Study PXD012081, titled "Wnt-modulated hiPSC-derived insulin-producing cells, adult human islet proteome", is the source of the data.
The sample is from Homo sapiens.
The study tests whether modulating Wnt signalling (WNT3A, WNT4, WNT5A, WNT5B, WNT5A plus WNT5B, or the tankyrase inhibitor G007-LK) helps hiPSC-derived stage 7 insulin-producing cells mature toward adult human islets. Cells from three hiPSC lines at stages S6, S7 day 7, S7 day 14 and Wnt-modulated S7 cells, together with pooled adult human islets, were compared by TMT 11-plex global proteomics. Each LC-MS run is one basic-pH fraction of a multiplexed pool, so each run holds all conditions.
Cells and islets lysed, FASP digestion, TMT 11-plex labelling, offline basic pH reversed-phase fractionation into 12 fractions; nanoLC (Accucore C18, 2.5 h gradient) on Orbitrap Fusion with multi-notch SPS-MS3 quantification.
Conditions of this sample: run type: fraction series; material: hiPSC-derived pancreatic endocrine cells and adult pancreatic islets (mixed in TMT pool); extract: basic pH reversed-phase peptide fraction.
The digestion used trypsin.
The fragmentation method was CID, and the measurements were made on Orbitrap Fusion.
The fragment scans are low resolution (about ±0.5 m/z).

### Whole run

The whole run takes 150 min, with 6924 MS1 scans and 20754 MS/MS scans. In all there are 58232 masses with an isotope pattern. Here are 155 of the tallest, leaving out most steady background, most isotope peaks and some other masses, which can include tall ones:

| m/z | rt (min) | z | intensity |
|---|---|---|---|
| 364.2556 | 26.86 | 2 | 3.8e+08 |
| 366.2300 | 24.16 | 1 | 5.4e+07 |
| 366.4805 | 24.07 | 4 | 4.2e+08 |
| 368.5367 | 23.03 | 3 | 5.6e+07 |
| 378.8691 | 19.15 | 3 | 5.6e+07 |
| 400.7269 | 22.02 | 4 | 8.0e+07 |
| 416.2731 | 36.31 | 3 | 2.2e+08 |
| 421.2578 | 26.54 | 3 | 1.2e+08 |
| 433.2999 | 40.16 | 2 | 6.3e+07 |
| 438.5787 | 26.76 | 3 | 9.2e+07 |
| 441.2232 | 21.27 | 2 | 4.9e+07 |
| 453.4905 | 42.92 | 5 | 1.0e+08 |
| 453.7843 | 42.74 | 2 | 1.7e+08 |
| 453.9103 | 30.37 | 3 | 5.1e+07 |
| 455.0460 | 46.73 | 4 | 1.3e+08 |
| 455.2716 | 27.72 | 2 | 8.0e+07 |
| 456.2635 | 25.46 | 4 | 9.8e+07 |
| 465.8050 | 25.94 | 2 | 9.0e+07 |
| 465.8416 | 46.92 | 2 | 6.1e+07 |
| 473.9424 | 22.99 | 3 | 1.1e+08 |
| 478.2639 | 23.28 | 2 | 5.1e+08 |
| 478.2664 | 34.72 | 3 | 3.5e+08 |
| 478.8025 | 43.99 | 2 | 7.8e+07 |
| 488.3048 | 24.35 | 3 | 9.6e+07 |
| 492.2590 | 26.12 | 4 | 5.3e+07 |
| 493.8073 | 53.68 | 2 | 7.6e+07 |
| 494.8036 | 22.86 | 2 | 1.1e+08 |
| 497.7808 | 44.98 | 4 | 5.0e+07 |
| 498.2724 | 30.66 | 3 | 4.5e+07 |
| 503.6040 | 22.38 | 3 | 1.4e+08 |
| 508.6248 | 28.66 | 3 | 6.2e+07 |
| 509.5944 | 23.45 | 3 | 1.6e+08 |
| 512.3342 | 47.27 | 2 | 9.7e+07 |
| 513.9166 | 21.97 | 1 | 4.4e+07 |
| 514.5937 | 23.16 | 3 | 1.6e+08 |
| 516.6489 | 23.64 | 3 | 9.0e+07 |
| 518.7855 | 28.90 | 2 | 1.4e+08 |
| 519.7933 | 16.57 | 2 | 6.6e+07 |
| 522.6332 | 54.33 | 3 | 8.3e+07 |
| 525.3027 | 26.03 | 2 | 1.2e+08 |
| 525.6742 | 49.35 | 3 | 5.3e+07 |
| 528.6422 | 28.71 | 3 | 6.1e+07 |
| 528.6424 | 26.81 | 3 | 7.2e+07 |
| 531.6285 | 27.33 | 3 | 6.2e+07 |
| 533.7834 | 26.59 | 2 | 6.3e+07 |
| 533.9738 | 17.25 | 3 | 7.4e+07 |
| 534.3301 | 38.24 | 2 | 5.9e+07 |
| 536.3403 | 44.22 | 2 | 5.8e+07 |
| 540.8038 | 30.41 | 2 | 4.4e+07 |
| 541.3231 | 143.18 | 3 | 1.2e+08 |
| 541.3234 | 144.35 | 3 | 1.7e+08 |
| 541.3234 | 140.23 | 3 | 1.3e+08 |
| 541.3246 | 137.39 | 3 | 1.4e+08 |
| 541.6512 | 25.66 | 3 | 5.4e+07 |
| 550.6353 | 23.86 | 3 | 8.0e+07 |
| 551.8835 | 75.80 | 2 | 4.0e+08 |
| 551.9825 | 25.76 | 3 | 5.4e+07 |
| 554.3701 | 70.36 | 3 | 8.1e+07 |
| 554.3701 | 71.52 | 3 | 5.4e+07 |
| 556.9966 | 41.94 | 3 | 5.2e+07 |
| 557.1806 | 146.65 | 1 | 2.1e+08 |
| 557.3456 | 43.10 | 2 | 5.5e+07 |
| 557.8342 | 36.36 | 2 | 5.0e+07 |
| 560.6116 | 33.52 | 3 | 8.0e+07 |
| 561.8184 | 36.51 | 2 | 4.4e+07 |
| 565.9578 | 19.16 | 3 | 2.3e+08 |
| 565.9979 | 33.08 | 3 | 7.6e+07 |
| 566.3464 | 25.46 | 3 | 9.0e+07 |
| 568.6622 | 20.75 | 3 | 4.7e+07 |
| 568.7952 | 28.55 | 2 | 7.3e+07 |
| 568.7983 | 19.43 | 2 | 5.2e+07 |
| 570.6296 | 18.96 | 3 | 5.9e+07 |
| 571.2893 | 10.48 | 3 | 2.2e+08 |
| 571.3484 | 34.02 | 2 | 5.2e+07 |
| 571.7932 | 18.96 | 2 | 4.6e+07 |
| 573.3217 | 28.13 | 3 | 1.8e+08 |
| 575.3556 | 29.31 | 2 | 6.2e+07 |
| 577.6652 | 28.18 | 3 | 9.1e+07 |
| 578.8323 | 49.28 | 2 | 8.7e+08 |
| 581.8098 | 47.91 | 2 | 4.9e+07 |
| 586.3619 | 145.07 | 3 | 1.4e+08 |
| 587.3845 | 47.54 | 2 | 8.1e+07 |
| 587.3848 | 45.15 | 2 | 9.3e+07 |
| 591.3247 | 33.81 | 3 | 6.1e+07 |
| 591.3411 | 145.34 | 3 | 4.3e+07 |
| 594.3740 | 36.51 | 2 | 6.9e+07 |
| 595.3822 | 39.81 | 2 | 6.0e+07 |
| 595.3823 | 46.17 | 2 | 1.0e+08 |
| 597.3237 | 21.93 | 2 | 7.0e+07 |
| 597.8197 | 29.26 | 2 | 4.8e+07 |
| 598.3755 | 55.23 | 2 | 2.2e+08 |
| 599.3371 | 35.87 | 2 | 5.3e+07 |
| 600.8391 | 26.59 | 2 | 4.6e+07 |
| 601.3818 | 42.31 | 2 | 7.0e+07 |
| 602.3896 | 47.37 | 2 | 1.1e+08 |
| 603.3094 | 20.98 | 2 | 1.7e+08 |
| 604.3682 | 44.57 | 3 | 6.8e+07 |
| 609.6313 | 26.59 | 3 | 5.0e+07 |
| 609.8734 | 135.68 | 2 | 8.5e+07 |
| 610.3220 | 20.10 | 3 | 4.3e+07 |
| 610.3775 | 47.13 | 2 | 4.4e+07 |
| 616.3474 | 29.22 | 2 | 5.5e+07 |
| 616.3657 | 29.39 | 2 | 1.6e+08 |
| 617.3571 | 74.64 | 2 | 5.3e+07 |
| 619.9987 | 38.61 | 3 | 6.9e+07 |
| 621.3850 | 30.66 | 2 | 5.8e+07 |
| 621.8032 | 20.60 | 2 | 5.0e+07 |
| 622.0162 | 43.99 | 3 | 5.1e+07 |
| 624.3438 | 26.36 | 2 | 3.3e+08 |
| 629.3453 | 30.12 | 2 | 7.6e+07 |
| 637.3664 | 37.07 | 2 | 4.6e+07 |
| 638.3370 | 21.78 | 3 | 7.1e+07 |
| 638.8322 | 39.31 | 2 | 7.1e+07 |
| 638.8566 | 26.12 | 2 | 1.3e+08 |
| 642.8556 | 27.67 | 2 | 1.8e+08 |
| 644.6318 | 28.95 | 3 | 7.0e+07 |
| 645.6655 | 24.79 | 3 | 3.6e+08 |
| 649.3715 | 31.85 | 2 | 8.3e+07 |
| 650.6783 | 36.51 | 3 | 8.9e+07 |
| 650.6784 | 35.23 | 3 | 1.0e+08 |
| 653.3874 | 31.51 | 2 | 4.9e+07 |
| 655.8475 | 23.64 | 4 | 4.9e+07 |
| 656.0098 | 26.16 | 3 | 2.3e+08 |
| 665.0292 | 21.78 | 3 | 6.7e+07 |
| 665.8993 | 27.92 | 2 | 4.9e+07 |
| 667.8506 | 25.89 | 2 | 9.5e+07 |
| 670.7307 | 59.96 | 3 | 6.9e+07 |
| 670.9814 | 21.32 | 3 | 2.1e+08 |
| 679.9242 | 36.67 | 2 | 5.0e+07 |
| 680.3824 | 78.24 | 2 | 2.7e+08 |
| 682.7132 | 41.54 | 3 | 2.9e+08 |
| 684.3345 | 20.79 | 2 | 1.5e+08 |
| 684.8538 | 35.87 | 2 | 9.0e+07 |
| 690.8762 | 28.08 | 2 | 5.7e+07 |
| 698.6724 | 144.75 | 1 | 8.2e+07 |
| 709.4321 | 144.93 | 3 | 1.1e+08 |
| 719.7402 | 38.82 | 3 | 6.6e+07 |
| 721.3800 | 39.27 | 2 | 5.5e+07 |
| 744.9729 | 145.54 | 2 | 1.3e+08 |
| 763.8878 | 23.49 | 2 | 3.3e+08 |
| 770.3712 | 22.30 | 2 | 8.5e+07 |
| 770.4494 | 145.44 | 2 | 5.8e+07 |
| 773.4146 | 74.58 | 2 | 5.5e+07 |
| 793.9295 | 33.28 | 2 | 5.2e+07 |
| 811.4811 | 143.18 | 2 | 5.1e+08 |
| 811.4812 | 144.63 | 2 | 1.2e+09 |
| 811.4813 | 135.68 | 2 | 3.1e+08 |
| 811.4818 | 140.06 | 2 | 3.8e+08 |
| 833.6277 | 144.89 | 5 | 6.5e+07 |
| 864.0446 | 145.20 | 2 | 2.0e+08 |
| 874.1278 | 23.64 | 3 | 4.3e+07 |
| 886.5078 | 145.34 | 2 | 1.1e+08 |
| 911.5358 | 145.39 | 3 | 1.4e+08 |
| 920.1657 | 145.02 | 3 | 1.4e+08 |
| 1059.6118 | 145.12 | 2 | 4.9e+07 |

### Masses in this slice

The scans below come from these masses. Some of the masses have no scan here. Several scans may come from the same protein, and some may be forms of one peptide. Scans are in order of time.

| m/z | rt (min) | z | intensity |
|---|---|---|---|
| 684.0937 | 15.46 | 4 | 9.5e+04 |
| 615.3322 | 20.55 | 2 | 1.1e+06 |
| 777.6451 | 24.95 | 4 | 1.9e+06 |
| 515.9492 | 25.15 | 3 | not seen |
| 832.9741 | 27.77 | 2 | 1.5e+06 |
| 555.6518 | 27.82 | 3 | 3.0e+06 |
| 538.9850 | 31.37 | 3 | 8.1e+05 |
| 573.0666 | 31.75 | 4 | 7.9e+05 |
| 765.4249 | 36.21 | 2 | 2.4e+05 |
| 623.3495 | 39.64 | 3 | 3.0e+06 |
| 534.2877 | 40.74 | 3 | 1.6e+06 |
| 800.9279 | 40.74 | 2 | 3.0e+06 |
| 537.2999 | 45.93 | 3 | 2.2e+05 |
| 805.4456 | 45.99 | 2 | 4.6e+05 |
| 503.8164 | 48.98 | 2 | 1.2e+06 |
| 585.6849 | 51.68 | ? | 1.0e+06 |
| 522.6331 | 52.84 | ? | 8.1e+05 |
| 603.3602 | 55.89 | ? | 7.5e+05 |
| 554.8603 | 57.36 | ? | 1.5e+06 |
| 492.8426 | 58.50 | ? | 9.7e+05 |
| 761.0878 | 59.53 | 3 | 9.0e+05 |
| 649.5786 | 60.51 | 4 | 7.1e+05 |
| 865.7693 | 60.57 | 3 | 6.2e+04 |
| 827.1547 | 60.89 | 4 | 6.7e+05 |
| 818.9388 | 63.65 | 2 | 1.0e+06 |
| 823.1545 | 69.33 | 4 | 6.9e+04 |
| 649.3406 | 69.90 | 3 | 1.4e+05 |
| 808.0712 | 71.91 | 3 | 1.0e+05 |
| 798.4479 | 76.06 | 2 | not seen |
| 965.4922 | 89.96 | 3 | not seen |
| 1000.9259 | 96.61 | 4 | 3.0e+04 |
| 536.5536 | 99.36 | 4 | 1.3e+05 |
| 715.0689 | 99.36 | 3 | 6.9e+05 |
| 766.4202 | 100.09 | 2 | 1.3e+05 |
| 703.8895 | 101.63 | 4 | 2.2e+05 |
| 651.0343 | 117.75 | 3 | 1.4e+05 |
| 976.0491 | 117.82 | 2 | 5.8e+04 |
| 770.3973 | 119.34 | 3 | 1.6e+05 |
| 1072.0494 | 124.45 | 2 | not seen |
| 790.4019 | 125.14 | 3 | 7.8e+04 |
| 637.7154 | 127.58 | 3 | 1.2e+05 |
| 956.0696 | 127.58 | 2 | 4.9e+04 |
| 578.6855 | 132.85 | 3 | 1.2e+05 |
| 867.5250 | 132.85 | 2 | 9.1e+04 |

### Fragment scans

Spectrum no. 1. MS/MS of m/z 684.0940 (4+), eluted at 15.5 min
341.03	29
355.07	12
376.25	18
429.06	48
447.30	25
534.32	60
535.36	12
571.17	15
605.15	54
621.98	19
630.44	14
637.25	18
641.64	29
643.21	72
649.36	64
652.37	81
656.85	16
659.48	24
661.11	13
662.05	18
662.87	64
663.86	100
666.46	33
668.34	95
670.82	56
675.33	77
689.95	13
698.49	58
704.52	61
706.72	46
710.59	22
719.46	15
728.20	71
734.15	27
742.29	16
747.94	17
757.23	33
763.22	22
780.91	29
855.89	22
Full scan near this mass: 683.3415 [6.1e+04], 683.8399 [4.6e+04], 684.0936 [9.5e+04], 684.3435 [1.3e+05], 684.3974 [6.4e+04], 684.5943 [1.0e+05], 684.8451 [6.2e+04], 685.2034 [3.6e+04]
Assignments: 376.25 -> y1 +K[TMT6plex], 447.30 -> y2 +A, 534.32 -> y3 +S, 855.89 -> b15(2+), 643.21 -> b17(3+) +TD, 710.59 -> b19(3+) +TT, 734.15 -> b20(3+) +A, 763.22 -> b21(3+) +S, 656.85 -> b11-H2O(2+), 571.17 -> b3-H2O or b15(3+), 535.36 -> y3 iso1
Sequence: [TMT6plex]-M[Oxidation]DPASSGEGRPVSGHTDTTASAK[TMT6plex] (prob. 0.80)
Protein: G protein-regulated inducer of neurite outgrowth 1 (GPRIN1, Q7Z2K8), if the peptide is right

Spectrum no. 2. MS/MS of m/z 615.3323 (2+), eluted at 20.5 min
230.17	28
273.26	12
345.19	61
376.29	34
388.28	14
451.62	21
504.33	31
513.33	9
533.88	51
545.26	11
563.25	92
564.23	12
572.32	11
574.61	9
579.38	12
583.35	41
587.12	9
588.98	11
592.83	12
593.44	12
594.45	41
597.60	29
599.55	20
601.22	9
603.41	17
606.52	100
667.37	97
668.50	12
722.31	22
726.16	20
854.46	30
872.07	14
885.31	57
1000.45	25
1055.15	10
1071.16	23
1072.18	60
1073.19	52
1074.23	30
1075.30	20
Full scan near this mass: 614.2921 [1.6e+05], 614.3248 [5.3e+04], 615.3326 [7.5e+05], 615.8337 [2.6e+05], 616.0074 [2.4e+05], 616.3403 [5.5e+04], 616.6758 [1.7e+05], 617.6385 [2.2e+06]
Assignments: none made
Sequence: no confident match

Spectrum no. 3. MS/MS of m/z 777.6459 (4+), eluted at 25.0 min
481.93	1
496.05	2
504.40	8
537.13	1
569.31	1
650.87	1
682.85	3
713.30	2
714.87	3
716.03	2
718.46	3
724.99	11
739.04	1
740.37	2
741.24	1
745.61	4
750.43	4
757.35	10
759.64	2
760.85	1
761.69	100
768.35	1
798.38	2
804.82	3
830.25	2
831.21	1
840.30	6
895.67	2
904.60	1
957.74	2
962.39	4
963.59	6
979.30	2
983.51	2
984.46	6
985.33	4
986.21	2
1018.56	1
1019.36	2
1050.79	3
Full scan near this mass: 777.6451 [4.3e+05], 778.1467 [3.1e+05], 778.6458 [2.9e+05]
Assignments: 504.40 -> y4(2+), 724.99 -> y8(2+), 804.82 -> y9(2+) +C[Carbamidomethyl], 714.87 -> b7(2+), 750.43 -> b8(2+) +A, 984.46 -> b12-H2O(2+)
Sequence: [TMT6plex]-K[TMT6plex]ENC[Carbamidomethyl]M[Oxidation]YQAC[Carbamidomethyl]PTQDC[Carbamidomethyl]NK[TMT6plex]K[TMT6plex] (prob. 0.99)
Protein: Replication protein A 70 kDa DNA-binding subunit (RPA1, P27694)

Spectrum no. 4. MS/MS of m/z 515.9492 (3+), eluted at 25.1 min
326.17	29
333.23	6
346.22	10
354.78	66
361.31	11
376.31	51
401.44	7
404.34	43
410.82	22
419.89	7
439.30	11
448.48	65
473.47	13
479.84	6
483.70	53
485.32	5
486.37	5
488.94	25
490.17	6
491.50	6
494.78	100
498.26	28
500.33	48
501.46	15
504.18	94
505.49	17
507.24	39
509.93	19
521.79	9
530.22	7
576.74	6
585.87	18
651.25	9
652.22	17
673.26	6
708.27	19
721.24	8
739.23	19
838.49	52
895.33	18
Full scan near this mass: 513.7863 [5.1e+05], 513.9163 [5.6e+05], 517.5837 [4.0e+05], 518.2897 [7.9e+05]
Assignments: 376.31 -> y1 +K[TMT6plex], 504.18 -> y2 +Q, 651.25 -> y3 +M[Oxidation], 326.17 -> y3(2+), 708.27 -> y4 +G, 354.78 -> y4(2+), 404.34 -> y5(2+) +V, 652.22 -> b4, 739.23 -> b5 +S, 419.89 -> b6(2+) +V, 895.33 -> b7 +G, 448.48 -> b7(2+), 521.79 -> b8(2+) +M[Oxidation], 585.87 -> b9(2+) +Q, 721.24 -> b5-H2O, 361.31 -> b5-H2O(2+), 410.82 -> b6-H2O(2+), 576.74 -> b9-H2O(2+), 439.30 -> b7-H2O(2+) or y6-NH3(2+), 509.93 -> p-H2O(3+)
Sequence: [TMT6plex]-SATYSVGM[Oxidation]QK[TMT6plex] (prob. 0.99)
Protein: Putative rhophilin-2-like protein RHPN2P1 (RHPN2P1, A8MT19) (or a close relative)

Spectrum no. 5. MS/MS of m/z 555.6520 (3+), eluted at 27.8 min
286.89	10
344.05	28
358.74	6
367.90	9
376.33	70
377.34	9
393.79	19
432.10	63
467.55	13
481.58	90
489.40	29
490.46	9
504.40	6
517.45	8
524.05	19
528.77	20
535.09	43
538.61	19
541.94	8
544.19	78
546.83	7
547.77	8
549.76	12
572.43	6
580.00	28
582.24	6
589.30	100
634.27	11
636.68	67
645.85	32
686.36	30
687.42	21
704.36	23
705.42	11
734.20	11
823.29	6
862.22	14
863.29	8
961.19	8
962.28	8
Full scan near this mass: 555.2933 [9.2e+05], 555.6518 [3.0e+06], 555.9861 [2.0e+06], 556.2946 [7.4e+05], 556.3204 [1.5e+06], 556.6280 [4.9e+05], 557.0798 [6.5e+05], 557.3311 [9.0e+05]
Assignments: 376.33 -> y1 +K[TMT6plex], 489.40 -> y2 +L, 704.36 -> y4 +NT, 734.20 -> b4, 862.22 -> b5 +Q, 432.10 -> b5(2+), 481.58 -> b6(2+) +V, 538.61 -> b7(2+) +N, 686.36 -> y4-H2O, 549.76 -> p-H2O(3+), 377.34 -> y1 iso1, 490.46 -> y2 iso1, 705.42 -> y4 iso1, 863.29 -> b5 iso1
Sequence: [TMT6plex]-M[Oxidation]QTQQVNTLK[TMT6plex] (prob. 0.99)
Protein: Rho-associated protein kinase 2 (ROCK2, O75116)

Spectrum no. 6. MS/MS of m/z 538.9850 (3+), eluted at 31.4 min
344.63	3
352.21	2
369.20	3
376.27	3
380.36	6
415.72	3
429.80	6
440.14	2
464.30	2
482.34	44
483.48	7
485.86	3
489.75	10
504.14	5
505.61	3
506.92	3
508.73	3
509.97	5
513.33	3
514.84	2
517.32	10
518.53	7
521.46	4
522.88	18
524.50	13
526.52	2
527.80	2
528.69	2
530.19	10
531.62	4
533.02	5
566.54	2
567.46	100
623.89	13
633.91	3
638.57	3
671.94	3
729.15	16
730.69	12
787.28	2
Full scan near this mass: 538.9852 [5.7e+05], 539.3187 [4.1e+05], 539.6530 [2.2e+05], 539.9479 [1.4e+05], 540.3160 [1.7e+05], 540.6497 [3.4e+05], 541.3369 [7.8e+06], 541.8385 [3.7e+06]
Assignments: 369.20 -> y3 +PPR, 482.34 -> y4 +I, 514.84 -> y9(2+), 567.46 -> b6(2+), 623.89 -> b7(2+) +I, 483.48 -> y4 iso1
Sequence: [TMT6plex]-K[TMT6plex]TAVC[Carbamidomethyl]DIPPR (prob. 0.99)
Protein: Tubulin beta-4B chain (TUBB4B, P68371) (or a close relative)

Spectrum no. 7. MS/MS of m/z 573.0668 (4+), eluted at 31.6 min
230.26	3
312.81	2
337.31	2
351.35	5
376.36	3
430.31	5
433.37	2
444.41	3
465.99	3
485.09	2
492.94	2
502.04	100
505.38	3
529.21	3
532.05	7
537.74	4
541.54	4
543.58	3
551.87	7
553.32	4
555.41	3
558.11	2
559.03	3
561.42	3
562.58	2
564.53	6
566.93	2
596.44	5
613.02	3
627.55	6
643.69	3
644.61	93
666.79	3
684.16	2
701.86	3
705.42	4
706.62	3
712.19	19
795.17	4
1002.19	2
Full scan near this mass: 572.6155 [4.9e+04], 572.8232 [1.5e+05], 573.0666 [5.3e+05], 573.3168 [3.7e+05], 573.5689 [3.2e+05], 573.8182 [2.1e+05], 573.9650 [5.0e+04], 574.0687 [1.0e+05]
Assignments: 376.36 -> y1 +K[TMT6plex], 505.38 -> y2 +E, 705.42 -> y4 +AE, 644.61 -> y7(2+) +PQK[TMT6plex], 795.17 -> y9(2+) +WD, 502.04 -> b6(2+), 555.41 -> b3-NH3
Sequence: [TMT6plex]-RGEEWDPQK[TMT6plex]AEEK[TMT6plex] (prob. 0.99)
Protein: Sperm-associated antigen 7 (SPAG7, O75391)

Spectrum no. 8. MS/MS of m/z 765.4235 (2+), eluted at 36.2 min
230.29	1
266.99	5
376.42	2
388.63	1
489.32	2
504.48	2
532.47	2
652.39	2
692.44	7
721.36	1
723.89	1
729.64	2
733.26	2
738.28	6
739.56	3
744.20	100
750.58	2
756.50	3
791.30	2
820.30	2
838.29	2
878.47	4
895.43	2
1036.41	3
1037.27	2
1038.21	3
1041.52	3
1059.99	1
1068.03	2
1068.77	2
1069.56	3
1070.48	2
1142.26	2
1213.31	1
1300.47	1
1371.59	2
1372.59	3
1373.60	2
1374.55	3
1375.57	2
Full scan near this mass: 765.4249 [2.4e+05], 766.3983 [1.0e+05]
Relative to scan 4, the neutral mass is about 15.99 Da lighter. Recurring here: that scan's b4, b5, b7 and y1. Moved by the same mass: scan 4's y4 to 692.44.
Assignments: 376.42 -> y1 +K[TMT6plex], 692.44 -> y4 +GMQ, 878.47 -> y6 +SV, 1041.52 -> y7 +Y, 489.32 -> b3 +[TMT6plex]-SAT, 652.39 -> b4 +Y, 739.56 -> b5 +S, 895.43 -> b7 +VG, 721.36 -> b5-H2O, 756.50 -> p-H2O(2+)
Sequence: [TMT6plex]-SATYSVGMQK[TMT6plex] (prob. 0.99)
Protein: Putative rhophilin-2-like protein RHPN2P1 (RHPN2P1, A8MT19) (or a close relative)

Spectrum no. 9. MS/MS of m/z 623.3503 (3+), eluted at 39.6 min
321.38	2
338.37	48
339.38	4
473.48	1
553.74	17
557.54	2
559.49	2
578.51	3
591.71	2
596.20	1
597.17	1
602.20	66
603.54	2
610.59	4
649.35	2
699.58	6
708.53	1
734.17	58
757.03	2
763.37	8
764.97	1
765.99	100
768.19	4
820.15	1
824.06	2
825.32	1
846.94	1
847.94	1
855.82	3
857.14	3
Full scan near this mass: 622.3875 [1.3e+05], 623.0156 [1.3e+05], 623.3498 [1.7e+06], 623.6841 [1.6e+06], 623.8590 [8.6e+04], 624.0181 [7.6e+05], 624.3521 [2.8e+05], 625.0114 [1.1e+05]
Assignments: 338.37 -> y2 +YR, 553.74 -> y7(2+), 734.17 -> y10(2+) +VM[Oxidation]D, 763.37 -> b5, 610.59 -> b7(2+) +VK[TMT6plex], 765.99 -> b10(2+) +PVD, 699.58 -> b9-H2O(2+)
Sequence: [TMT6plex]-ATVM[Oxidation]DVK[TMT6plex]PVDYR (prob. 0.98)
Protein: Replication protein A 70 kDa DNA-binding subunit (RPA1, P27694)

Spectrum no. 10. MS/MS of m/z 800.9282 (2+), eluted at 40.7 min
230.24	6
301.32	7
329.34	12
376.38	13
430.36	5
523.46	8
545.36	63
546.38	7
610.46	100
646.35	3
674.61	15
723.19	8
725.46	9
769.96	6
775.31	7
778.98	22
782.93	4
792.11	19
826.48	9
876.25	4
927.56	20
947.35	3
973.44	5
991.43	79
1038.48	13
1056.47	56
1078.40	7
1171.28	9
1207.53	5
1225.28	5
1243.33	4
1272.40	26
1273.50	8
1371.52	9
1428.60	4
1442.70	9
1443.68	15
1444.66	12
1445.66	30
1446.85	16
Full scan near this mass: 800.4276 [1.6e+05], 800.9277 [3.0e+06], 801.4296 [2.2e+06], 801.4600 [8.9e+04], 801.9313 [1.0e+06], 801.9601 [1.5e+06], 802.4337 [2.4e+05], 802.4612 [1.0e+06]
Assignments: 376.38 -> y1 +K[TMT6plex], 523.46 -> y2 +F, 610.46 -> y3 +S, 725.46 -> y4 +D, 826.48 -> y5 +T, 927.56 -> y6 +T, 1056.47 -> y7 +E, 1272.40 -> y9 +TD, 329.34 -> b1 +[TMT6plex]-V, 430.36 -> b2 +T, 545.36 -> b3 +D, 674.61 -> b4 +E, 775.31 -> b5 +T, 876.25 -> b6 +T, 991.43 -> b7 +D, 1078.40 -> b8 +S, 1038.48 -> y7-H2O, 973.44 -> b7-H2O, 1207.53 -> b9-H2O, 301.32 -> a1, 646.35 -> a4, 792.11 -> p-H2O(2+), 546.38 -> b3 iso1, 1273.50 -> y9 iso1
Sequence: [TMT6plex]-VTDETTDSFK[TMT6plex] (prob. 0.99)
Protein: Collagen alpha-1(XII) chain (COL12A1, Q99715)

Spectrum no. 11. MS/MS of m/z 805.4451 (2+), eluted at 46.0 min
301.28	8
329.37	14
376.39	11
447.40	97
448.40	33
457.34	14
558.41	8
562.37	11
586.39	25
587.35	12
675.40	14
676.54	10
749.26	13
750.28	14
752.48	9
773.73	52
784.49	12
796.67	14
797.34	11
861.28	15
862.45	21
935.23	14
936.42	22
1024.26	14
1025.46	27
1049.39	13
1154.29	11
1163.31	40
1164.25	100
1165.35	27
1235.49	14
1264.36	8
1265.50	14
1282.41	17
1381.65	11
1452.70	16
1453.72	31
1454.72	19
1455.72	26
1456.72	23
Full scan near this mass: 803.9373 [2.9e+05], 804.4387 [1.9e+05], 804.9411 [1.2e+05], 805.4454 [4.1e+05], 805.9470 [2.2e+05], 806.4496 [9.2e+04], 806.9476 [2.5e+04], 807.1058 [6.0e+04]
Assignments: 376.39 -> y1 +K[TMT6plex], 447.40 -> y2 +A, 562.37 -> y3 +D, 675.40 -> y4 +L, 861.28 -> y6 +GE, 329.37 -> b1 +[TMT6plex]-V, 457.34 -> b2 +Q, 586.39 -> b3 +E, 749.26 -> b4 +Y, 935.23 -> b6 +GE, 1163.31 -> b8 +LD, 1264.36 -> y9-NH3, 301.28 -> a1, 558.41 -> a3, 796.67 -> p-H2O(2+), 448.40 -> y2 iso1, 587.35 -> b3 iso1
Sequence: [TMT6plex]-VQEYGELDAK[TMT6plex] (prob. 0.99)
Protein: Protein SDA1 homolog (SDAD1, Q9NVU7)

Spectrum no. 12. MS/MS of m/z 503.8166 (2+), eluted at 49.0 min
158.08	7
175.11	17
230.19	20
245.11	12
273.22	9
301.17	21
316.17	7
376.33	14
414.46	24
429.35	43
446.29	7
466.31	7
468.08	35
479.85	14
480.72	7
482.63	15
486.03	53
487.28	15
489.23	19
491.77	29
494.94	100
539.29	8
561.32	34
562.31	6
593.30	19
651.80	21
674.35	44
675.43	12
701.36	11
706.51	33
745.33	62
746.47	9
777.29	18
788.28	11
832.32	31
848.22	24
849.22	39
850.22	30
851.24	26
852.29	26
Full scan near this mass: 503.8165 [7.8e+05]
Assignments: 175.11 -> y1 +R, 446.29 -> y4 +LAS, 593.30 -> y5 +F, 706.51 -> y6 +L, 301.17 -> b1 +[TMT6plex]-A, 414.46 -> b2 +L, 561.32 -> b3 +F, 674.35 -> b4 +L, 745.33 -> b5 +A, 832.32 -> b6 +S, 158.08 -> y1-NH3, 245.11 -> y2-NH3, 316.17 -> y3-NH3, 273.22 -> a1, 494.94 -> p-H2O(2+), 562.31 -> b3 iso1, 675.43 -> b4 iso1, 746.47 -> b5 iso1
Sequence: [TMT6plex]-ALFLASR (prob. 0.99)
Protein: Integrin alpha-5 (ITGA5, P08648)

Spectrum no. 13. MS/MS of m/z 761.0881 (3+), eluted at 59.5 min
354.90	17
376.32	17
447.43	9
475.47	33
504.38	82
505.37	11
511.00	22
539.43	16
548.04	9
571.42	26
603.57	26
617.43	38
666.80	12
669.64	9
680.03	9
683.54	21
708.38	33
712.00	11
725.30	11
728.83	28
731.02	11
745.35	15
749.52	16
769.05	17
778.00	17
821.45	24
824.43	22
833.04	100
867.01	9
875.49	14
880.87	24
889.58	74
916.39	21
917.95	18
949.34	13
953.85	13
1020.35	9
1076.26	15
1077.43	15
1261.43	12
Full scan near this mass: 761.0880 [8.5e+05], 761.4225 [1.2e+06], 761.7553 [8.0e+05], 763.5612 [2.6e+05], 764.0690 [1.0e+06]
Assignments: 376.32 -> y1 +K[TMT6plex], 447.43 -> y2 +A, 504.38 -> y3 +G, 617.43 -> y4 +I, 745.35 -> y5 +Q, 916.39 -> y7 +GN, 1261.43 -> y10 +GQC[Carbamidomethyl], 666.80 -> y11(2+) +A, 731.02 -> y12(2+) +Q, 571.42 -> b3 +[TMT6plex]-EIV, 708.38 -> b4 +H, 354.90 -> b4(2+), 821.45 -> b5 +I, 949.34 -> b6 +Q, 475.47 -> b6(2+), 511.00 -> b7(2+) +A, 539.43 -> b8(2+) +G, 603.57 -> b9(2+) +Q, 683.54 -> b10(2+) +C[Carbamidomethyl], 712.00 -> b11(2+) +G, 769.05 -> b12(2+) +N, 833.04 -> b13(2+) +Q, 889.58 -> b14(2+) +I, 917.95 -> b15(2+) +G, 505.37 -> y3 iso1
Sequence: [TMT6plex]-EIVHIQAGQC[Carbamidomethyl]GNQIGAK[TMT6plex] (prob. 0.50); or [TMT6plex]-EIVHLQAGQC[Carbamidomethyl]GNQIGAK[TMT6plex] (prob. 0.50)
Protein: Tubulin beta-4B chain (TUBB4B, P68371) (or a close relative)

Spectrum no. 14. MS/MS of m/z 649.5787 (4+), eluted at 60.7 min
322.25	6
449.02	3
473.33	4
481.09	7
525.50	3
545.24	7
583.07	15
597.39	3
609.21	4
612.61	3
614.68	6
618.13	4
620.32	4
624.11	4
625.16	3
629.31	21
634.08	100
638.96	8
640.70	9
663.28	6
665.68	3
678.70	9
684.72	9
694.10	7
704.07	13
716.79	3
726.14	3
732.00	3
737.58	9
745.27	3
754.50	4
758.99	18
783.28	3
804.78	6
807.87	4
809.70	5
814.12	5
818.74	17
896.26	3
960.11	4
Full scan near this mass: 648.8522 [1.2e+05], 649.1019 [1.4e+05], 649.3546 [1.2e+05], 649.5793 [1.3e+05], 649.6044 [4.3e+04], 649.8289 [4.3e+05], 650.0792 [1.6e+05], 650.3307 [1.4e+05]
Assignments: 322.25 -> y2 +FR, 684.72 -> y14(3+), 545.24 -> b3 +[TMT6plex]-EAD, 583.07 -> b6(2+) +FK[TMT6plex]D, 704.07 -> b8(2+) +LE, 754.50 -> b9(2+) +T, 818.74 -> b10(2+) +Q, 758.99 -> b15(3+), 678.70 -> y14-H2O(3+) or y14-NH3(3+)
Sequence: [TMT6plex]-EADFK[TMT6plex]DLETQPHM[Oxidation]QEFR (prob. 0.99)
Protein: Prolyl 3-hydroxylase 1 (P3H1, Q32P28)

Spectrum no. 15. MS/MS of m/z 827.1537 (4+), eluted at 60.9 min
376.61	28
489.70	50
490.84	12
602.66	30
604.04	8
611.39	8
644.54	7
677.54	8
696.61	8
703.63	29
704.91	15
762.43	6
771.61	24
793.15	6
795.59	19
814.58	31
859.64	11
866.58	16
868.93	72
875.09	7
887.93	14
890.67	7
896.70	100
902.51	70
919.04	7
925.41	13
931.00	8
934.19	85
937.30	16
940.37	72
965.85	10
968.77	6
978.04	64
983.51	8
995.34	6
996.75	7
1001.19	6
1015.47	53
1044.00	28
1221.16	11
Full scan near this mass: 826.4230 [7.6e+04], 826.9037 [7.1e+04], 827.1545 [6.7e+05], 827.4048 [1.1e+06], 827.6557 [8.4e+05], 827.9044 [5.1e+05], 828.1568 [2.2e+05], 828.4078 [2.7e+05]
Assignments: 376.61 -> y1 +K[TMT6plex], 489.70 -> y2 +L, 602.66 -> y3 +L, 703.63 -> y4 +T, 866.58 -> y5 +Y, 925.41 -> y15(2+), 937.30 -> b14(2+), 965.85 -> b15(2+) +G, 902.51 -> b22(3+), 490.84 -> y2 iso1
Sequence: [TMT6plex]-DGQPC[Carbamidomethyl]M[Oxidation]DHDRQTGEGVGPQEYTLLK[TMT6plex] (prob. 0.99)
Protein: Leucine--tRNA ligase, cytoplasmic (LARS1, Q9P2J5)

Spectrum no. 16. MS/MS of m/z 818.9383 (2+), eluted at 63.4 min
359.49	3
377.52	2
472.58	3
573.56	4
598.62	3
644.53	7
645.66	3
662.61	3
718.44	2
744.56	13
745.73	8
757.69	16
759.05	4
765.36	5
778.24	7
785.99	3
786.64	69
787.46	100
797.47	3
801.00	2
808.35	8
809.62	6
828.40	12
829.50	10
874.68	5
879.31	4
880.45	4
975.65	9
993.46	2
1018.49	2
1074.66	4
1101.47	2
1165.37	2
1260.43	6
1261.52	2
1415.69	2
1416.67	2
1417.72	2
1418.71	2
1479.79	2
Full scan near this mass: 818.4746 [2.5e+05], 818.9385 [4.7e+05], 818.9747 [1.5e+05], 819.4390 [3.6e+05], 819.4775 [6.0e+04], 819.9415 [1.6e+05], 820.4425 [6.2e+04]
Assignments: 718.44 -> y7, 874.68 -> y9 +GV, 975.65 -> y10 +T, 1074.66 -> y11 +V, 662.61 -> b3 +[TMT6plex]-M[Oxidation]WV, 644.53 -> b3-H2O, 645.66 -> b3-H2O iso1
Sequence: [TMT6plex]-M[Oxidation]WVTGVVTQGASR (prob. 0.90)
Protein: Lactadherin (MFGE8, Q08431)

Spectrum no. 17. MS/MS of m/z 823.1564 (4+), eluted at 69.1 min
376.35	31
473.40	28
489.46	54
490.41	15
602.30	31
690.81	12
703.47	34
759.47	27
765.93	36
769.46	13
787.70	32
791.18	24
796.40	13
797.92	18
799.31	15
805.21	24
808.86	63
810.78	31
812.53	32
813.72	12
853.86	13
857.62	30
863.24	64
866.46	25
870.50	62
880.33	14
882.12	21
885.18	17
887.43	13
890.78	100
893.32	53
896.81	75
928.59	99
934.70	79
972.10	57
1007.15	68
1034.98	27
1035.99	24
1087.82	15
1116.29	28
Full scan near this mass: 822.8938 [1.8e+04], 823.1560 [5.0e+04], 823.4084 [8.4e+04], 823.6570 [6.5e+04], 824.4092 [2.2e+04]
Relative to scan 15, this peptide measures about 15.99 Da lighter. Recurring here: scan 15's y1, y2, y3, y4 and y5. Moved by the same mass, divided by the ion's charge: scan 15's b22(3+) to 896.81.
Assignments: 376.35 -> y1 +K[TMT6plex], 489.46 -> y2 +L, 602.30 -> y3 +L, 703.47 -> y4 +T, 866.46 -> y5 +Y, 810.78 -> y13(2+), 1007.15 -> b16(2+), 690.81 -> b17(3+) +G, 765.93 -> b19(3+) +PQ, 808.86 -> b20(3+) +E, 863.24 -> b21(3+) +Y, 896.81 -> b22(3+) +T, 934.70 -> b23(3+) +L, 769.46 -> b5-H2O, 759.47 -> a5, 490.41 -> y2 iso1
Sequence: [TMT6plex]-DGQPC[Carbamidomethyl]MDHDRQTGEGVGPQEYTLLK[TMT6plex] (prob. 0.99)
Protein: Leucine--tRNA ligase, cytoplasmic (LARS1, Q9P2J5)

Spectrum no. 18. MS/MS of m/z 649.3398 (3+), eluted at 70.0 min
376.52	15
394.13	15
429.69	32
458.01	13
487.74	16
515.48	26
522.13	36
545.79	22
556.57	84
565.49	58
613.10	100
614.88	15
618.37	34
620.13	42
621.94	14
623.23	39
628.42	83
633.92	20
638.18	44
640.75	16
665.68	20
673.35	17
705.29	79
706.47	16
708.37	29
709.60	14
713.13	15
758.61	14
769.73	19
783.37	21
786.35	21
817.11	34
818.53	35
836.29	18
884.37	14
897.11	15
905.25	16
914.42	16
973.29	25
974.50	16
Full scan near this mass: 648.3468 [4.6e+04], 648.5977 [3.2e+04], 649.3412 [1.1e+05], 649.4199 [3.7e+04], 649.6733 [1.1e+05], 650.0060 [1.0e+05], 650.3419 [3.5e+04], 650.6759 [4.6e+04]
Assignments: 522.13 -> y4, 708.37 -> y5 +W, 836.29 -> y6 +Q, 620.13 -> b9(2+), 713.13 -> b10(2+) +W, 769.73 -> b11(2+) +L, 487.74 -> y7(2+) or b7(2+), 973.29 -> y7 or b7
Sequence: [TMT6plex]-ATLSNQEHQWLFSR (prob. 0.90)
Protein: Rho guanine nucleotide exchange factor 5 (ARHGEF5, Q12774)

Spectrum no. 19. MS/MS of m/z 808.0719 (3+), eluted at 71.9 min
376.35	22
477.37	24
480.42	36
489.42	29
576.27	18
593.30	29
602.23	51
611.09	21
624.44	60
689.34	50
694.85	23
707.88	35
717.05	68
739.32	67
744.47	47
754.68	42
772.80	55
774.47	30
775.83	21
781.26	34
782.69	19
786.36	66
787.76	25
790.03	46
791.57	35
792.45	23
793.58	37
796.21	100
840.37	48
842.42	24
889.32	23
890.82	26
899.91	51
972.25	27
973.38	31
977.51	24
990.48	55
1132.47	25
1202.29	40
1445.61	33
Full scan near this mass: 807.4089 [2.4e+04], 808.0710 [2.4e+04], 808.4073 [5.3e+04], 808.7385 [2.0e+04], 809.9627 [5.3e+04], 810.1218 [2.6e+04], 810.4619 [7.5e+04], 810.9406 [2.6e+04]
Assignments: 376.35 -> y1 +K[TMT6plex], 477.37 -> y2 +T, 624.44 -> y3 +F, 739.32 -> y4 +D, 840.37 -> y5 +T, 977.51 -> y6 +H, 489.42 -> y6(2+), 611.09 -> y8(2+) +QD, 717.05 -> y10(2+) +PD, 576.27 -> b3 +[TMT6plex]-GC[Carbamidomethyl]E, 689.34 -> b4 +L, 889.32 -> b6 +IS, 990.48 -> b7 +T, 602.23 -> b9(2+) +PD, 1445.61 -> b11 +QD, 791.57 -> b12(2+) +H, 842.42 -> b13(2+) +T, 899.91 -> b14(2+) +D, 973.38 -> b15(2+) +F, 890.82 -> b14-H2O(2+), 774.47 -> a5
Sequence: [TMT6plex]-GC[Carbamidomethyl]ELISTPDQDHTDFTK[TMT6plex] (prob. 0.99)
Protein: Thiamine pyrophosphokinase 1 (TPK1, Q9H3S4)

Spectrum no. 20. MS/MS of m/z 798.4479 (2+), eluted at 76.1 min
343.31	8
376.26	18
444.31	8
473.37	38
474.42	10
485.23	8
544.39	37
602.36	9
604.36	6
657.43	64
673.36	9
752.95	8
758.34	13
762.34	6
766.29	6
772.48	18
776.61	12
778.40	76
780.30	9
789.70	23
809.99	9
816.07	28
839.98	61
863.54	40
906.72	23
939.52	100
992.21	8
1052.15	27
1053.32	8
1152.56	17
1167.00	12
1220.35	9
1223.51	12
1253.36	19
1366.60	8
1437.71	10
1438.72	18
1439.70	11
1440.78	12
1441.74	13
Assignments: 376.26 -> y1 +K[TMT6plex], 544.39 -> y3 +PA, 657.43 -> y4 +L, 772.48 -> y5 +D, 1152.56 -> y8 +C[Carbamidomethyl]GY, 343.31 -> b1 +[TMT6plex]-I, 444.31 -> b2 +T, 604.36 -> b3 +C[Carbamidomethyl], 939.52 -> b6 +GYD, 789.70 -> p-H2O(2+)
Sequence: [TMT6plex]-ITC[Carbamidomethyl]GYDLPAK[TMT6plex] (prob. 0.99)
Protein: ADP-ribose glycohydrolase MACROD2 (MACROD2, A1Z1Q3)

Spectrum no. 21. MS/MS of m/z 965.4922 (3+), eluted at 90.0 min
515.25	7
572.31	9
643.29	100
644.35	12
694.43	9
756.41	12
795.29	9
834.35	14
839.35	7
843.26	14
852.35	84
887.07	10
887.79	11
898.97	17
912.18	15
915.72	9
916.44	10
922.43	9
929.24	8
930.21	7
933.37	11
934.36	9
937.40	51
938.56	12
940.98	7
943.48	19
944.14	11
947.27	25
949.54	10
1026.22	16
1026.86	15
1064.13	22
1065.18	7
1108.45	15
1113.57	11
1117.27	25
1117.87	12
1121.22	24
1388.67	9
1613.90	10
Assignments: 643.29 -> y6, 756.41 -> y7 +I, 843.26 -> y8 +S, 887.79 -> y18(2+), 916.44 -> y19(2+) +G, 1113.57 -> y23(2+), 515.25 -> b3 +[TMT6plex]-GDI, 572.31 -> b4 +G, 839.35 -> b7 +PP[Oxidation]G, 1121.22 -> b10 +PQG, 1388.67 -> b13 +PP[Oxidation]G, 1613.90 -> b15 +PQ, 1026.22 -> b20(2+), 644.35 -> y6 iso1
Sequence: [TMT6plex]-GDIGPP[Oxidation]GPQGPP[Oxidation]GPQGPNGLSIPGEQGR (prob. 0.35)
Protein: Collagen alpha-1(XII) chain (COL12A1, Q99715), if the peptide is right

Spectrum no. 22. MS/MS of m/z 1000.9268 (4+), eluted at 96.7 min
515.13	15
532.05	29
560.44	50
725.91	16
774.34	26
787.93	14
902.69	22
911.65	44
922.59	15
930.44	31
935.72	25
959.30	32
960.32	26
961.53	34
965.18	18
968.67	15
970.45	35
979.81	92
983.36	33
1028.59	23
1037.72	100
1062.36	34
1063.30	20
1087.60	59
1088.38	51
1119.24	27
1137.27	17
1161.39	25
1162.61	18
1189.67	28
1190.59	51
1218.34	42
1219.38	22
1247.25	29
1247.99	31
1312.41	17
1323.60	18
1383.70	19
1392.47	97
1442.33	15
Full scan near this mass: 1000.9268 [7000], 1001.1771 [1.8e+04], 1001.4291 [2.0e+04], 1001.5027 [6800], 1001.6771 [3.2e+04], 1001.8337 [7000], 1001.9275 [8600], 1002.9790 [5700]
Assignments: none made
Sequence: unidentified

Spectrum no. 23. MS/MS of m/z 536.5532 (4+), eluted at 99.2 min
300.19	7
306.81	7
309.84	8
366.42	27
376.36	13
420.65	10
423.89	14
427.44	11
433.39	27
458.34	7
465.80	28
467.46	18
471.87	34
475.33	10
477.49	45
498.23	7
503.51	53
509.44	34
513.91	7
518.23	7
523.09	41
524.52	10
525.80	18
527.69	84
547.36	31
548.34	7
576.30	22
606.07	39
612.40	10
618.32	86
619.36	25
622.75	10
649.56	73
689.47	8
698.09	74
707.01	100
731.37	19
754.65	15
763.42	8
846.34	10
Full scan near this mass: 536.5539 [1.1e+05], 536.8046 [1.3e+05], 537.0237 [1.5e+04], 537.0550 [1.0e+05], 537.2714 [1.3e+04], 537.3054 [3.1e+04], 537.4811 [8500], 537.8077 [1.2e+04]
Assignments: 376.36 -> y1 +K[TMT6plex], 475.33 -> y2 +V, 612.40 -> y3 +H, 306.81 -> y3(2+), 477.49 -> y6(2+) +NNI, 606.07 -> y8(2+) +EQ, 649.56 -> y9(2+) +S, 433.39 -> y9(3+), 707.01 -> y10(2+) +D, 471.87 -> y10(3+), 763.42 -> y11(2+) +L, 509.44 -> y11(3+), 547.36 -> b3 +[TMT6plex]-FAV, 618.32 -> b4 +A, 309.84 -> b4(2+), 731.37 -> b5 +L, 366.42 -> b5(2+), 846.34 -> b6 +D, 423.89 -> b6(2+), 467.46 -> b7(2+) +S, 548.34 -> b3 iso1, 619.36 -> b4 iso1
Sequence: [TMT6plex]-FAVALDSEQNNIHVK[TMT6plex] (prob. 0.99)
Protein: Transcription elongation factor SPT5 (SUPT5H, O00267)

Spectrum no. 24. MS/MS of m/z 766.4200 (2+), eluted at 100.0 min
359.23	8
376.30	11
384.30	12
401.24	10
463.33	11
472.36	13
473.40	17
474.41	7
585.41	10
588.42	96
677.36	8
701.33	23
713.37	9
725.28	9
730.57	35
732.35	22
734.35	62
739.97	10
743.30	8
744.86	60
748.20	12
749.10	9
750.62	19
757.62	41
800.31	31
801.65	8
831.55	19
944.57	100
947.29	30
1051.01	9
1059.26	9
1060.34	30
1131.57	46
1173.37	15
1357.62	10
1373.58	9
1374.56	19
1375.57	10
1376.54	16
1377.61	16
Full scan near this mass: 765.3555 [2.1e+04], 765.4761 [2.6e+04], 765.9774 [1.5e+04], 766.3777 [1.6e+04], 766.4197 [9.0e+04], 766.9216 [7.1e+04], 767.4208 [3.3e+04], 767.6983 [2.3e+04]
Assignments: 401.24 -> y3 +PER, 472.36 -> y4 +A, 585.41 -> y5 +L, 732.35 -> y6 +F, 831.55 -> y7 +V, 944.57 -> y8 +L, 1173.37 -> y10 +ND, 359.23 -> b1 +[TMT6plex]-E, 473.40 -> b2 +N, 588.42 -> b3 +D, 701.33 -> b4 +L, 800.31 -> b5 +V, 947.29 -> b6 +F, 1060.34 -> b7 +L, 1131.57 -> b8 +A, 1357.62 -> b10 +PE, 757.62 -> p-H2O(2+), 474.41 -> b2 iso1
Sequence: [TMT6plex]-ENDLVFLAPER (prob. 0.99)
Protein: Probable helicase senataxin (SETX, Q7Z333)

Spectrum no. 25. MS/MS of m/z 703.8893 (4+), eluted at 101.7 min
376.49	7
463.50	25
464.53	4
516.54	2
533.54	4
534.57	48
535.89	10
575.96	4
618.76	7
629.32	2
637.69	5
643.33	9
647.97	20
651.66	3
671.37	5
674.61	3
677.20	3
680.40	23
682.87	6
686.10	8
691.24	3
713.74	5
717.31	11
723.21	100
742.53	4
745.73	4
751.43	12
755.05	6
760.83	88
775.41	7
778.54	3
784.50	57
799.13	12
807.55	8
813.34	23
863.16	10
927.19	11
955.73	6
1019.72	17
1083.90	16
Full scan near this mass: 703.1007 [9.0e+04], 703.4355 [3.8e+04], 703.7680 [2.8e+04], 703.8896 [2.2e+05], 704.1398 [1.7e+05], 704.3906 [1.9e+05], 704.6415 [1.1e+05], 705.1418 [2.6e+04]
Assignments: 376.49 -> y1 +K[TMT6plex], 463.50 -> y2 +S, 534.57 -> y3 +A, 686.10 -> b11(2+), 742.53 -> b12(2+) +L, 799.13 -> b13(2+) +I, 863.16 -> b14(2+) +Q, 927.19 -> b15(2+) +Q, 955.73 -> b16(2+) +G, 1019.72 -> b17(2+) +Q, 680.40 -> b17(3+), 1083.90 -> b18(2+) +Q, 760.83 -> b19(3+) +I, 784.50 -> b20(3+) +A, 813.34 -> b21(3+) +S, 516.54 -> y3-H2O, 464.53 -> y2 iso1
Sequence: [TMT6plex]-RGDTSGETLHSLIQQGQQIASK[TMT6plex] (prob. 0.99)
Protein: Rho GTPase-activating protein 35 (ARHGAP35, Q9NRY4)

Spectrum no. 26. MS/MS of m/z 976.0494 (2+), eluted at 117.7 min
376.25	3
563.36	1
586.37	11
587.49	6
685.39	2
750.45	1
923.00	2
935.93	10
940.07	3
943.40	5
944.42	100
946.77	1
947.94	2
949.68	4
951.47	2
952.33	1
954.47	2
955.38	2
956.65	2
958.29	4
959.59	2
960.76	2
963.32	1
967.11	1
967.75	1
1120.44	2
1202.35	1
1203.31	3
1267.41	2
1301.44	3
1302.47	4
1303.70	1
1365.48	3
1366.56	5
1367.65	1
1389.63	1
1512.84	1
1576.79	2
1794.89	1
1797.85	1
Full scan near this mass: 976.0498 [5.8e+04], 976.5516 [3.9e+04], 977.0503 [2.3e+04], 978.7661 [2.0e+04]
Assignments: 376.25 -> y1 +K[TMT6plex], 586.37 -> y3 +PI, 960.76 -> y6 +QM[Oxidation]V, 1365.48 -> b9, 943.40 -> y6-NH3
Sequence: [TMT6plex]-LGYWNQQM[Oxidation]VPIK[TMT6plex] (prob. 0.90)
Protein: Transcription elongation factor SPT5 (SUPT5H, O00267)

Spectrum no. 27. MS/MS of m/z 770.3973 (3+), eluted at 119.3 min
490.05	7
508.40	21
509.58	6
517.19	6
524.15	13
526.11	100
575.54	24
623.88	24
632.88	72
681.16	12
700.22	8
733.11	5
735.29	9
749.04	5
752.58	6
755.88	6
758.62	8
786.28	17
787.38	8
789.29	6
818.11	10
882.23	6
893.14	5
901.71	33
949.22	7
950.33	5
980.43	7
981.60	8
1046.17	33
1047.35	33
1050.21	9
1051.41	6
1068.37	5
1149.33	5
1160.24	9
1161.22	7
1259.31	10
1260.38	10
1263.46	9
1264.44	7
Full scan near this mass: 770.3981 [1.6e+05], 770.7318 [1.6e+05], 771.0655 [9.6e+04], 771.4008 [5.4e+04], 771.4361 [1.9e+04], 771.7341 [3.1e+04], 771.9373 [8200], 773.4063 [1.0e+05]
Assignments: 786.28 -> y6, 949.22 -> y7 +Y, 1046.17 -> y8 +P, 524.15 -> y8(2+), 1160.24 -> y9 +N, 1259.31 -> y10 +V, 733.11 -> b4, 1050.21 -> b7 +TTD, 526.11 -> b7(2+), 1149.33 -> b8 +V, 575.54 -> b8(2+), 1263.46 -> b9 +N, 681.16 -> b10(2+) +P, 901.71 -> b13(2+) +YYD, 490.05 -> y4-H2O, 787.38 -> y6 iso1, 950.33 -> y7 iso1, 1051.41 -> b7 iso1, 1161.22 -> y9 iso1, 1264.44 -> b9 iso1
Sequence: [TMT6plex]-RSFITTDVNPYYDSFVR (prob. 0.99)
Protein: Leucine--tRNA ligase, cytoplasmic (LARS1, Q9P2J5)

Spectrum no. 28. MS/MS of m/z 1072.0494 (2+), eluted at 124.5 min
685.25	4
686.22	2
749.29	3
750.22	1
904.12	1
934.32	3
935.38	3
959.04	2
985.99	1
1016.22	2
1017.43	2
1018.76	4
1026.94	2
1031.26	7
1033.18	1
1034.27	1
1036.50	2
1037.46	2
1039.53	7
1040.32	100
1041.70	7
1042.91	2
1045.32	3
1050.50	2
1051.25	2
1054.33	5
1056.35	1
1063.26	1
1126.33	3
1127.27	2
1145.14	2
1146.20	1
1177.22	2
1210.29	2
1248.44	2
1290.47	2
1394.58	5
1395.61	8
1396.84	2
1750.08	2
Assignments: 934.32 -> y10, 1394.58 -> y14, 749.29 -> b5, 1045.32 -> y11-H2O, 750.22 -> b5 iso1
Sequence: [TMT6plex]-TGM[Oxidation]VDFALESGGGSILSTR (prob. 0.60)
Protein: SUN domain-containing protein 1 (SUN1, O94901), if the peptide is right

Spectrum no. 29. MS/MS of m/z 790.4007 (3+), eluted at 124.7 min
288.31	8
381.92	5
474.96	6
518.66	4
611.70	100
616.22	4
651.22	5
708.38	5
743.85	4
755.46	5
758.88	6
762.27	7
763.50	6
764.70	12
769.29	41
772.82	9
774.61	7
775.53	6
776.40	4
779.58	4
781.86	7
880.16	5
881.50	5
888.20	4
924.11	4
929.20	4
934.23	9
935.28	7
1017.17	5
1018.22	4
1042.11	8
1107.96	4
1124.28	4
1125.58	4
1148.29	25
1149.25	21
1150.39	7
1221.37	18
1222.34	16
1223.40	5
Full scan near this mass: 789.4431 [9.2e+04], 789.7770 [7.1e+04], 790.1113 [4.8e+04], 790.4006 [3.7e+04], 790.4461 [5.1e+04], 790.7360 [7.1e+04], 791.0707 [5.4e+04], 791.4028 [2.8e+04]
Assignments: 880.16 -> y8, 1124.28 -> y10 +PF, 1221.37 -> y11 +P, 611.70 -> y11(2+), 762.27 -> b4, 1148.29 -> b7 +WSI, 1017.17 -> b6-H2O, 1149.25 -> b7 iso1, 1222.34 -> y11 iso1
Sequence: [TMT6plex]-EM[Oxidation]QQWSIPPFPVSGHDIR (prob. 0.90)
Protein: CCA tRNA nucleotidyltransferase 1, mitochondrial (TRNT1, Q96Q11)

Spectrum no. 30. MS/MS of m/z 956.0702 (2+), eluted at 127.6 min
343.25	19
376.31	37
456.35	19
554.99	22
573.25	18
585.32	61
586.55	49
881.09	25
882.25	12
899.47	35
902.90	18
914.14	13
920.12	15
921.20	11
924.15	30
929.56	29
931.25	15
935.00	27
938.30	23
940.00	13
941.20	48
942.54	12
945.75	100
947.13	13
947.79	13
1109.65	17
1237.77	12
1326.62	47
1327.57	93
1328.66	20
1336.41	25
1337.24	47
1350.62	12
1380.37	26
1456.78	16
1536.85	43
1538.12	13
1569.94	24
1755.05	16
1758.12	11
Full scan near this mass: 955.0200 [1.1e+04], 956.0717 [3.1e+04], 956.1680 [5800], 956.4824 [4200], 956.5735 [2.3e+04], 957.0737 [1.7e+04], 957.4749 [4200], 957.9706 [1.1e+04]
Assignments: 376.31 -> y1 +K[TMT6plex], 931.25 -> y6, 1326.62 -> y10, 343.25 -> b1 +[TMT6plex]-L, 456.35 -> b2 +L, 585.32 -> b3 +E, 947.13 -> p-H2O(2+)
Sequence: [TMT6plex]-LLEPAQVQQLADK[TMT6plex] (prob. 0.99)
Protein: Xyloside xylosyltransferase 1 (XXYLT1, Q8NBI6)

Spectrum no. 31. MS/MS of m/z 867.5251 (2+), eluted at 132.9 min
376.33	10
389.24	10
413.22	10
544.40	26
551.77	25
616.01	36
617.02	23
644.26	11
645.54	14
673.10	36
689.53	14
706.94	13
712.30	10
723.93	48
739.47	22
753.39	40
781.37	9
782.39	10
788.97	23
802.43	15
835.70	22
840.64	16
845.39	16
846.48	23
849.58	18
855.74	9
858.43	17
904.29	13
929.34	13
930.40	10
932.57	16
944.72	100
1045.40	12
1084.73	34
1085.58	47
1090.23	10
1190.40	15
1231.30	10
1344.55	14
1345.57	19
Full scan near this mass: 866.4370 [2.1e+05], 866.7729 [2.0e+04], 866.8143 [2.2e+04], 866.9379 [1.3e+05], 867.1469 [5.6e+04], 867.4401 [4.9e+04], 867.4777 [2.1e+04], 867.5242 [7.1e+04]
Assignments: 376.33 -> y1 +K[TMT6plex], 544.40 -> y3 +PA, 645.54 -> y4 +T, 845.39 -> y6 +SL, 932.57 -> y7 +S, 689.53 -> b5, 802.43 -> b6 +L, 858.43 -> p-H2O(2+)
Sequence: [TMT6plex]-SVSSVLSSLTPAK[TMT6plex] (prob. 0.99)
Protein: Metastasis-associated protein MTA1 (MTA1, Q13330)

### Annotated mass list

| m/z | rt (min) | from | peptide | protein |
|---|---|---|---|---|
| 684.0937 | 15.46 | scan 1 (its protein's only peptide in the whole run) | [TMT6plex]-M[Oxidation]DPASSGEGRPVSGHTDTTASAK[TMT6plex] (uncertain) | GPRIN1, if the peptide is right (rests on one peptide) |
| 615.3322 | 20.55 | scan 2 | unknown | - |
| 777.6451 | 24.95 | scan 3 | [TMT6plex]-K[TMT6plex]ENC[Carbamidomethyl]M[Oxidation]YQAC[Carbamidomethyl]PTQDC[Carbamidomethyl]NK[TMT6plex]K[TMT6plex] | RPA1 |
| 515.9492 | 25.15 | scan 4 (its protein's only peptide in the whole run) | [TMT6plex]-SATYSVGM[Oxidation]QK[TMT6plex] | RHPN2P1 (or a close relative) (rests on one peptide) |
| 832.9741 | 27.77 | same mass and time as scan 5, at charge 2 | [TMT6plex]-M[Oxidation]QTQQVNTLK[TMT6plex] | ROCK2 |
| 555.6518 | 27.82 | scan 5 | [TMT6plex]-M[Oxidation]QTQQVNTLK[TMT6plex] | ROCK2 |
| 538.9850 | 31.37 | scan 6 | [TMT6plex]-K[TMT6plex]TAVC[Carbamidomethyl]DIPPR | TUBB4B (or a close relative) |
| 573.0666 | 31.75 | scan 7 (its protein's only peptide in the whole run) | [TMT6plex]-RGEEWDPQK[TMT6plex]AEEK[TMT6plex] | SPAG7 (rests on one peptide) |
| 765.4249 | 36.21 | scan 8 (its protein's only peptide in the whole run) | [TMT6plex]-SATYSVGMQK[TMT6plex] | RHPN2P1 (or a close relative) (rests on one peptide) |
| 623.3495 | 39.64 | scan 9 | [TMT6plex]-ATVM[Oxidation]DVK[TMT6plex]PVDYR | RPA1 |
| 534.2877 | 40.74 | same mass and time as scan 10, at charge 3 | [TMT6plex]-VTDETTDSFK[TMT6plex] | COL12A1 |
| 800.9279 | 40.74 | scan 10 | [TMT6plex]-VTDETTDSFK[TMT6plex] | COL12A1 |
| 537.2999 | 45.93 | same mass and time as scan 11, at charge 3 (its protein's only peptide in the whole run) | [TMT6plex]-VQEYGELDAK[TMT6plex] | SDAD1 (rests on one peptide) |
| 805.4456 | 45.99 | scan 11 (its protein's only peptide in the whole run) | [TMT6plex]-VQEYGELDAK[TMT6plex] | SDAD1 (rests on one peptide) |
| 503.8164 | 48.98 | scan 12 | [TMT6plex]-ALFLASR | ITGA5 |
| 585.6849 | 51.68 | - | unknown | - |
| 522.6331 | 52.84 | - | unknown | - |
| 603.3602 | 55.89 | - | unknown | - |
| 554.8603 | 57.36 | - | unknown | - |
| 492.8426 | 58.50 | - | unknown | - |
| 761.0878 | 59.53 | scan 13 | [TMT6plex]-EIVHIQAGQC[Carbamidomethyl]GNQIGAK[TMT6plex] (I or L uncertain) | TUBB4B (or a close relative) |
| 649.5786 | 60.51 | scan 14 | [TMT6plex]-EADFK[TMT6plex]DLETQPHM[Oxidation]QEFR | P3H1 |
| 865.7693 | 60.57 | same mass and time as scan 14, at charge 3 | [TMT6plex]-EADFK[TMT6plex]DLETQPHM[Oxidation]QEFR | P3H1 |
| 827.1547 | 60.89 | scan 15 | [TMT6plex]-DGQPC[Carbamidomethyl]M[Oxidation]DHDRQTGEGVGPQEYTLLK[TMT6plex] | LARS1 |
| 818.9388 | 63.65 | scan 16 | [TMT6plex]-M[Oxidation]WVTGVVTQGASR | MFGE8 |
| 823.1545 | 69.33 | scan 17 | [TMT6plex]-DGQPC[Carbamidomethyl]MDHDRQTGEGVGPQEYTLLK[TMT6plex] | LARS1 |
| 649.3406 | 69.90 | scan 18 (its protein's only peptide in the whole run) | [TMT6plex]-ATLSNQEHQWLFSR | ARHGEF5 (rests on one peptide) |
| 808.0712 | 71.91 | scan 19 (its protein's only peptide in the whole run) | [TMT6plex]-GC[Carbamidomethyl]ELISTPDQDHTDFTK[TMT6plex] | TPK1 (rests on one peptide) |
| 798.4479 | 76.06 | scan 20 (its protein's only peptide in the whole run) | [TMT6plex]-ITC[Carbamidomethyl]GYDLPAK[TMT6plex] | MACROD2 (rests on one peptide) |
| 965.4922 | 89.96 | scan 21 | [TMT6plex]-GDIGPP[Oxidation]GPQGPP[Oxidation]GPQGPNGLSIPGEQGR (only a guess) | COL12A1, if the peptide is right |
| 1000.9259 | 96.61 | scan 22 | unknown | - |
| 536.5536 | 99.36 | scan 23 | [TMT6plex]-FAVALDSEQNNIHVK[TMT6plex] | SUPT5H |
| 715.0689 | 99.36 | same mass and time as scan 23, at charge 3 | [TMT6plex]-FAVALDSEQNNIHVK[TMT6plex] | SUPT5H |
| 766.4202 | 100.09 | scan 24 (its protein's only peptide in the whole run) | [TMT6plex]-ENDLVFLAPER | SETX (rests on one peptide) |
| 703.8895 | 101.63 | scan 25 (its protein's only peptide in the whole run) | [TMT6plex]-RGDTSGETLHSLIQQGQQIASK[TMT6plex] | ARHGAP35 (rests on one peptide) |
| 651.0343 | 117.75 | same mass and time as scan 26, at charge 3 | [TMT6plex]-LGYWNQQM[Oxidation]VPIK[TMT6plex] | SUPT5H |
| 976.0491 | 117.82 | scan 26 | [TMT6plex]-LGYWNQQM[Oxidation]VPIK[TMT6plex] | SUPT5H |
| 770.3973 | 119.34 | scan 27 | [TMT6plex]-RSFITTDVNPYYDSFVR | LARS1 |
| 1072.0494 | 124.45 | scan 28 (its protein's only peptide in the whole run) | [TMT6plex]-TGM[Oxidation]VDFALESGGGSILSTR (uncertain) | SUN1, if the peptide is right (rests on one peptide) |
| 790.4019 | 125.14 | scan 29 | [TMT6plex]-EM[Oxidation]QQWSIPPFPVSGHDIR | TRNT1 |
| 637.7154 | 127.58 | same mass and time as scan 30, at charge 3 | [TMT6plex]-LLEPAQVQQLADK[TMT6plex] | XXYLT1 |
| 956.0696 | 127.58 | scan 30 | [TMT6plex]-LLEPAQVQQLADK[TMT6plex] | XXYLT1 |
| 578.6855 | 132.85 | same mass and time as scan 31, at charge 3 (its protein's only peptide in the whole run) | [TMT6plex]-SVSSVLSSLTPAK[TMT6plex] | MTA1 (rests on one peptide) |
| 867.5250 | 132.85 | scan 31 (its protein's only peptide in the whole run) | [TMT6plex]-SVSSVLSSLTPAK[TMT6plex] | MTA1 (rests on one peptide) |

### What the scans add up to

- Scans 3 and 9: 2 peptides of Replication protein A 70 kDa DNA-binding subunit (RPA1, P27694). These scans cover residues 473-489 and 589-600 of its 616 residues.
- Scans 6 and 13: 2 peptides of Tubulin beta-4B chain (TUBB4B, P68371). These scans cover residues 3-19 and 350-359 of its 445 residues. Each could also come from a close relative.
- Scans 15, 17 and 27: 2 peptides of Leucine--tRNA ligase, cytoplasmic (LARS1, Q9P2J5). These scans cover residues 203-219 and 244-268 of its 1176 residues.
- Scans 23 and 26: 2 peptides of Transcription elongation factor SPT5 (SUPT5H, O00267). These scans cover residues 247-258 and 583-597 of its 1087 residues.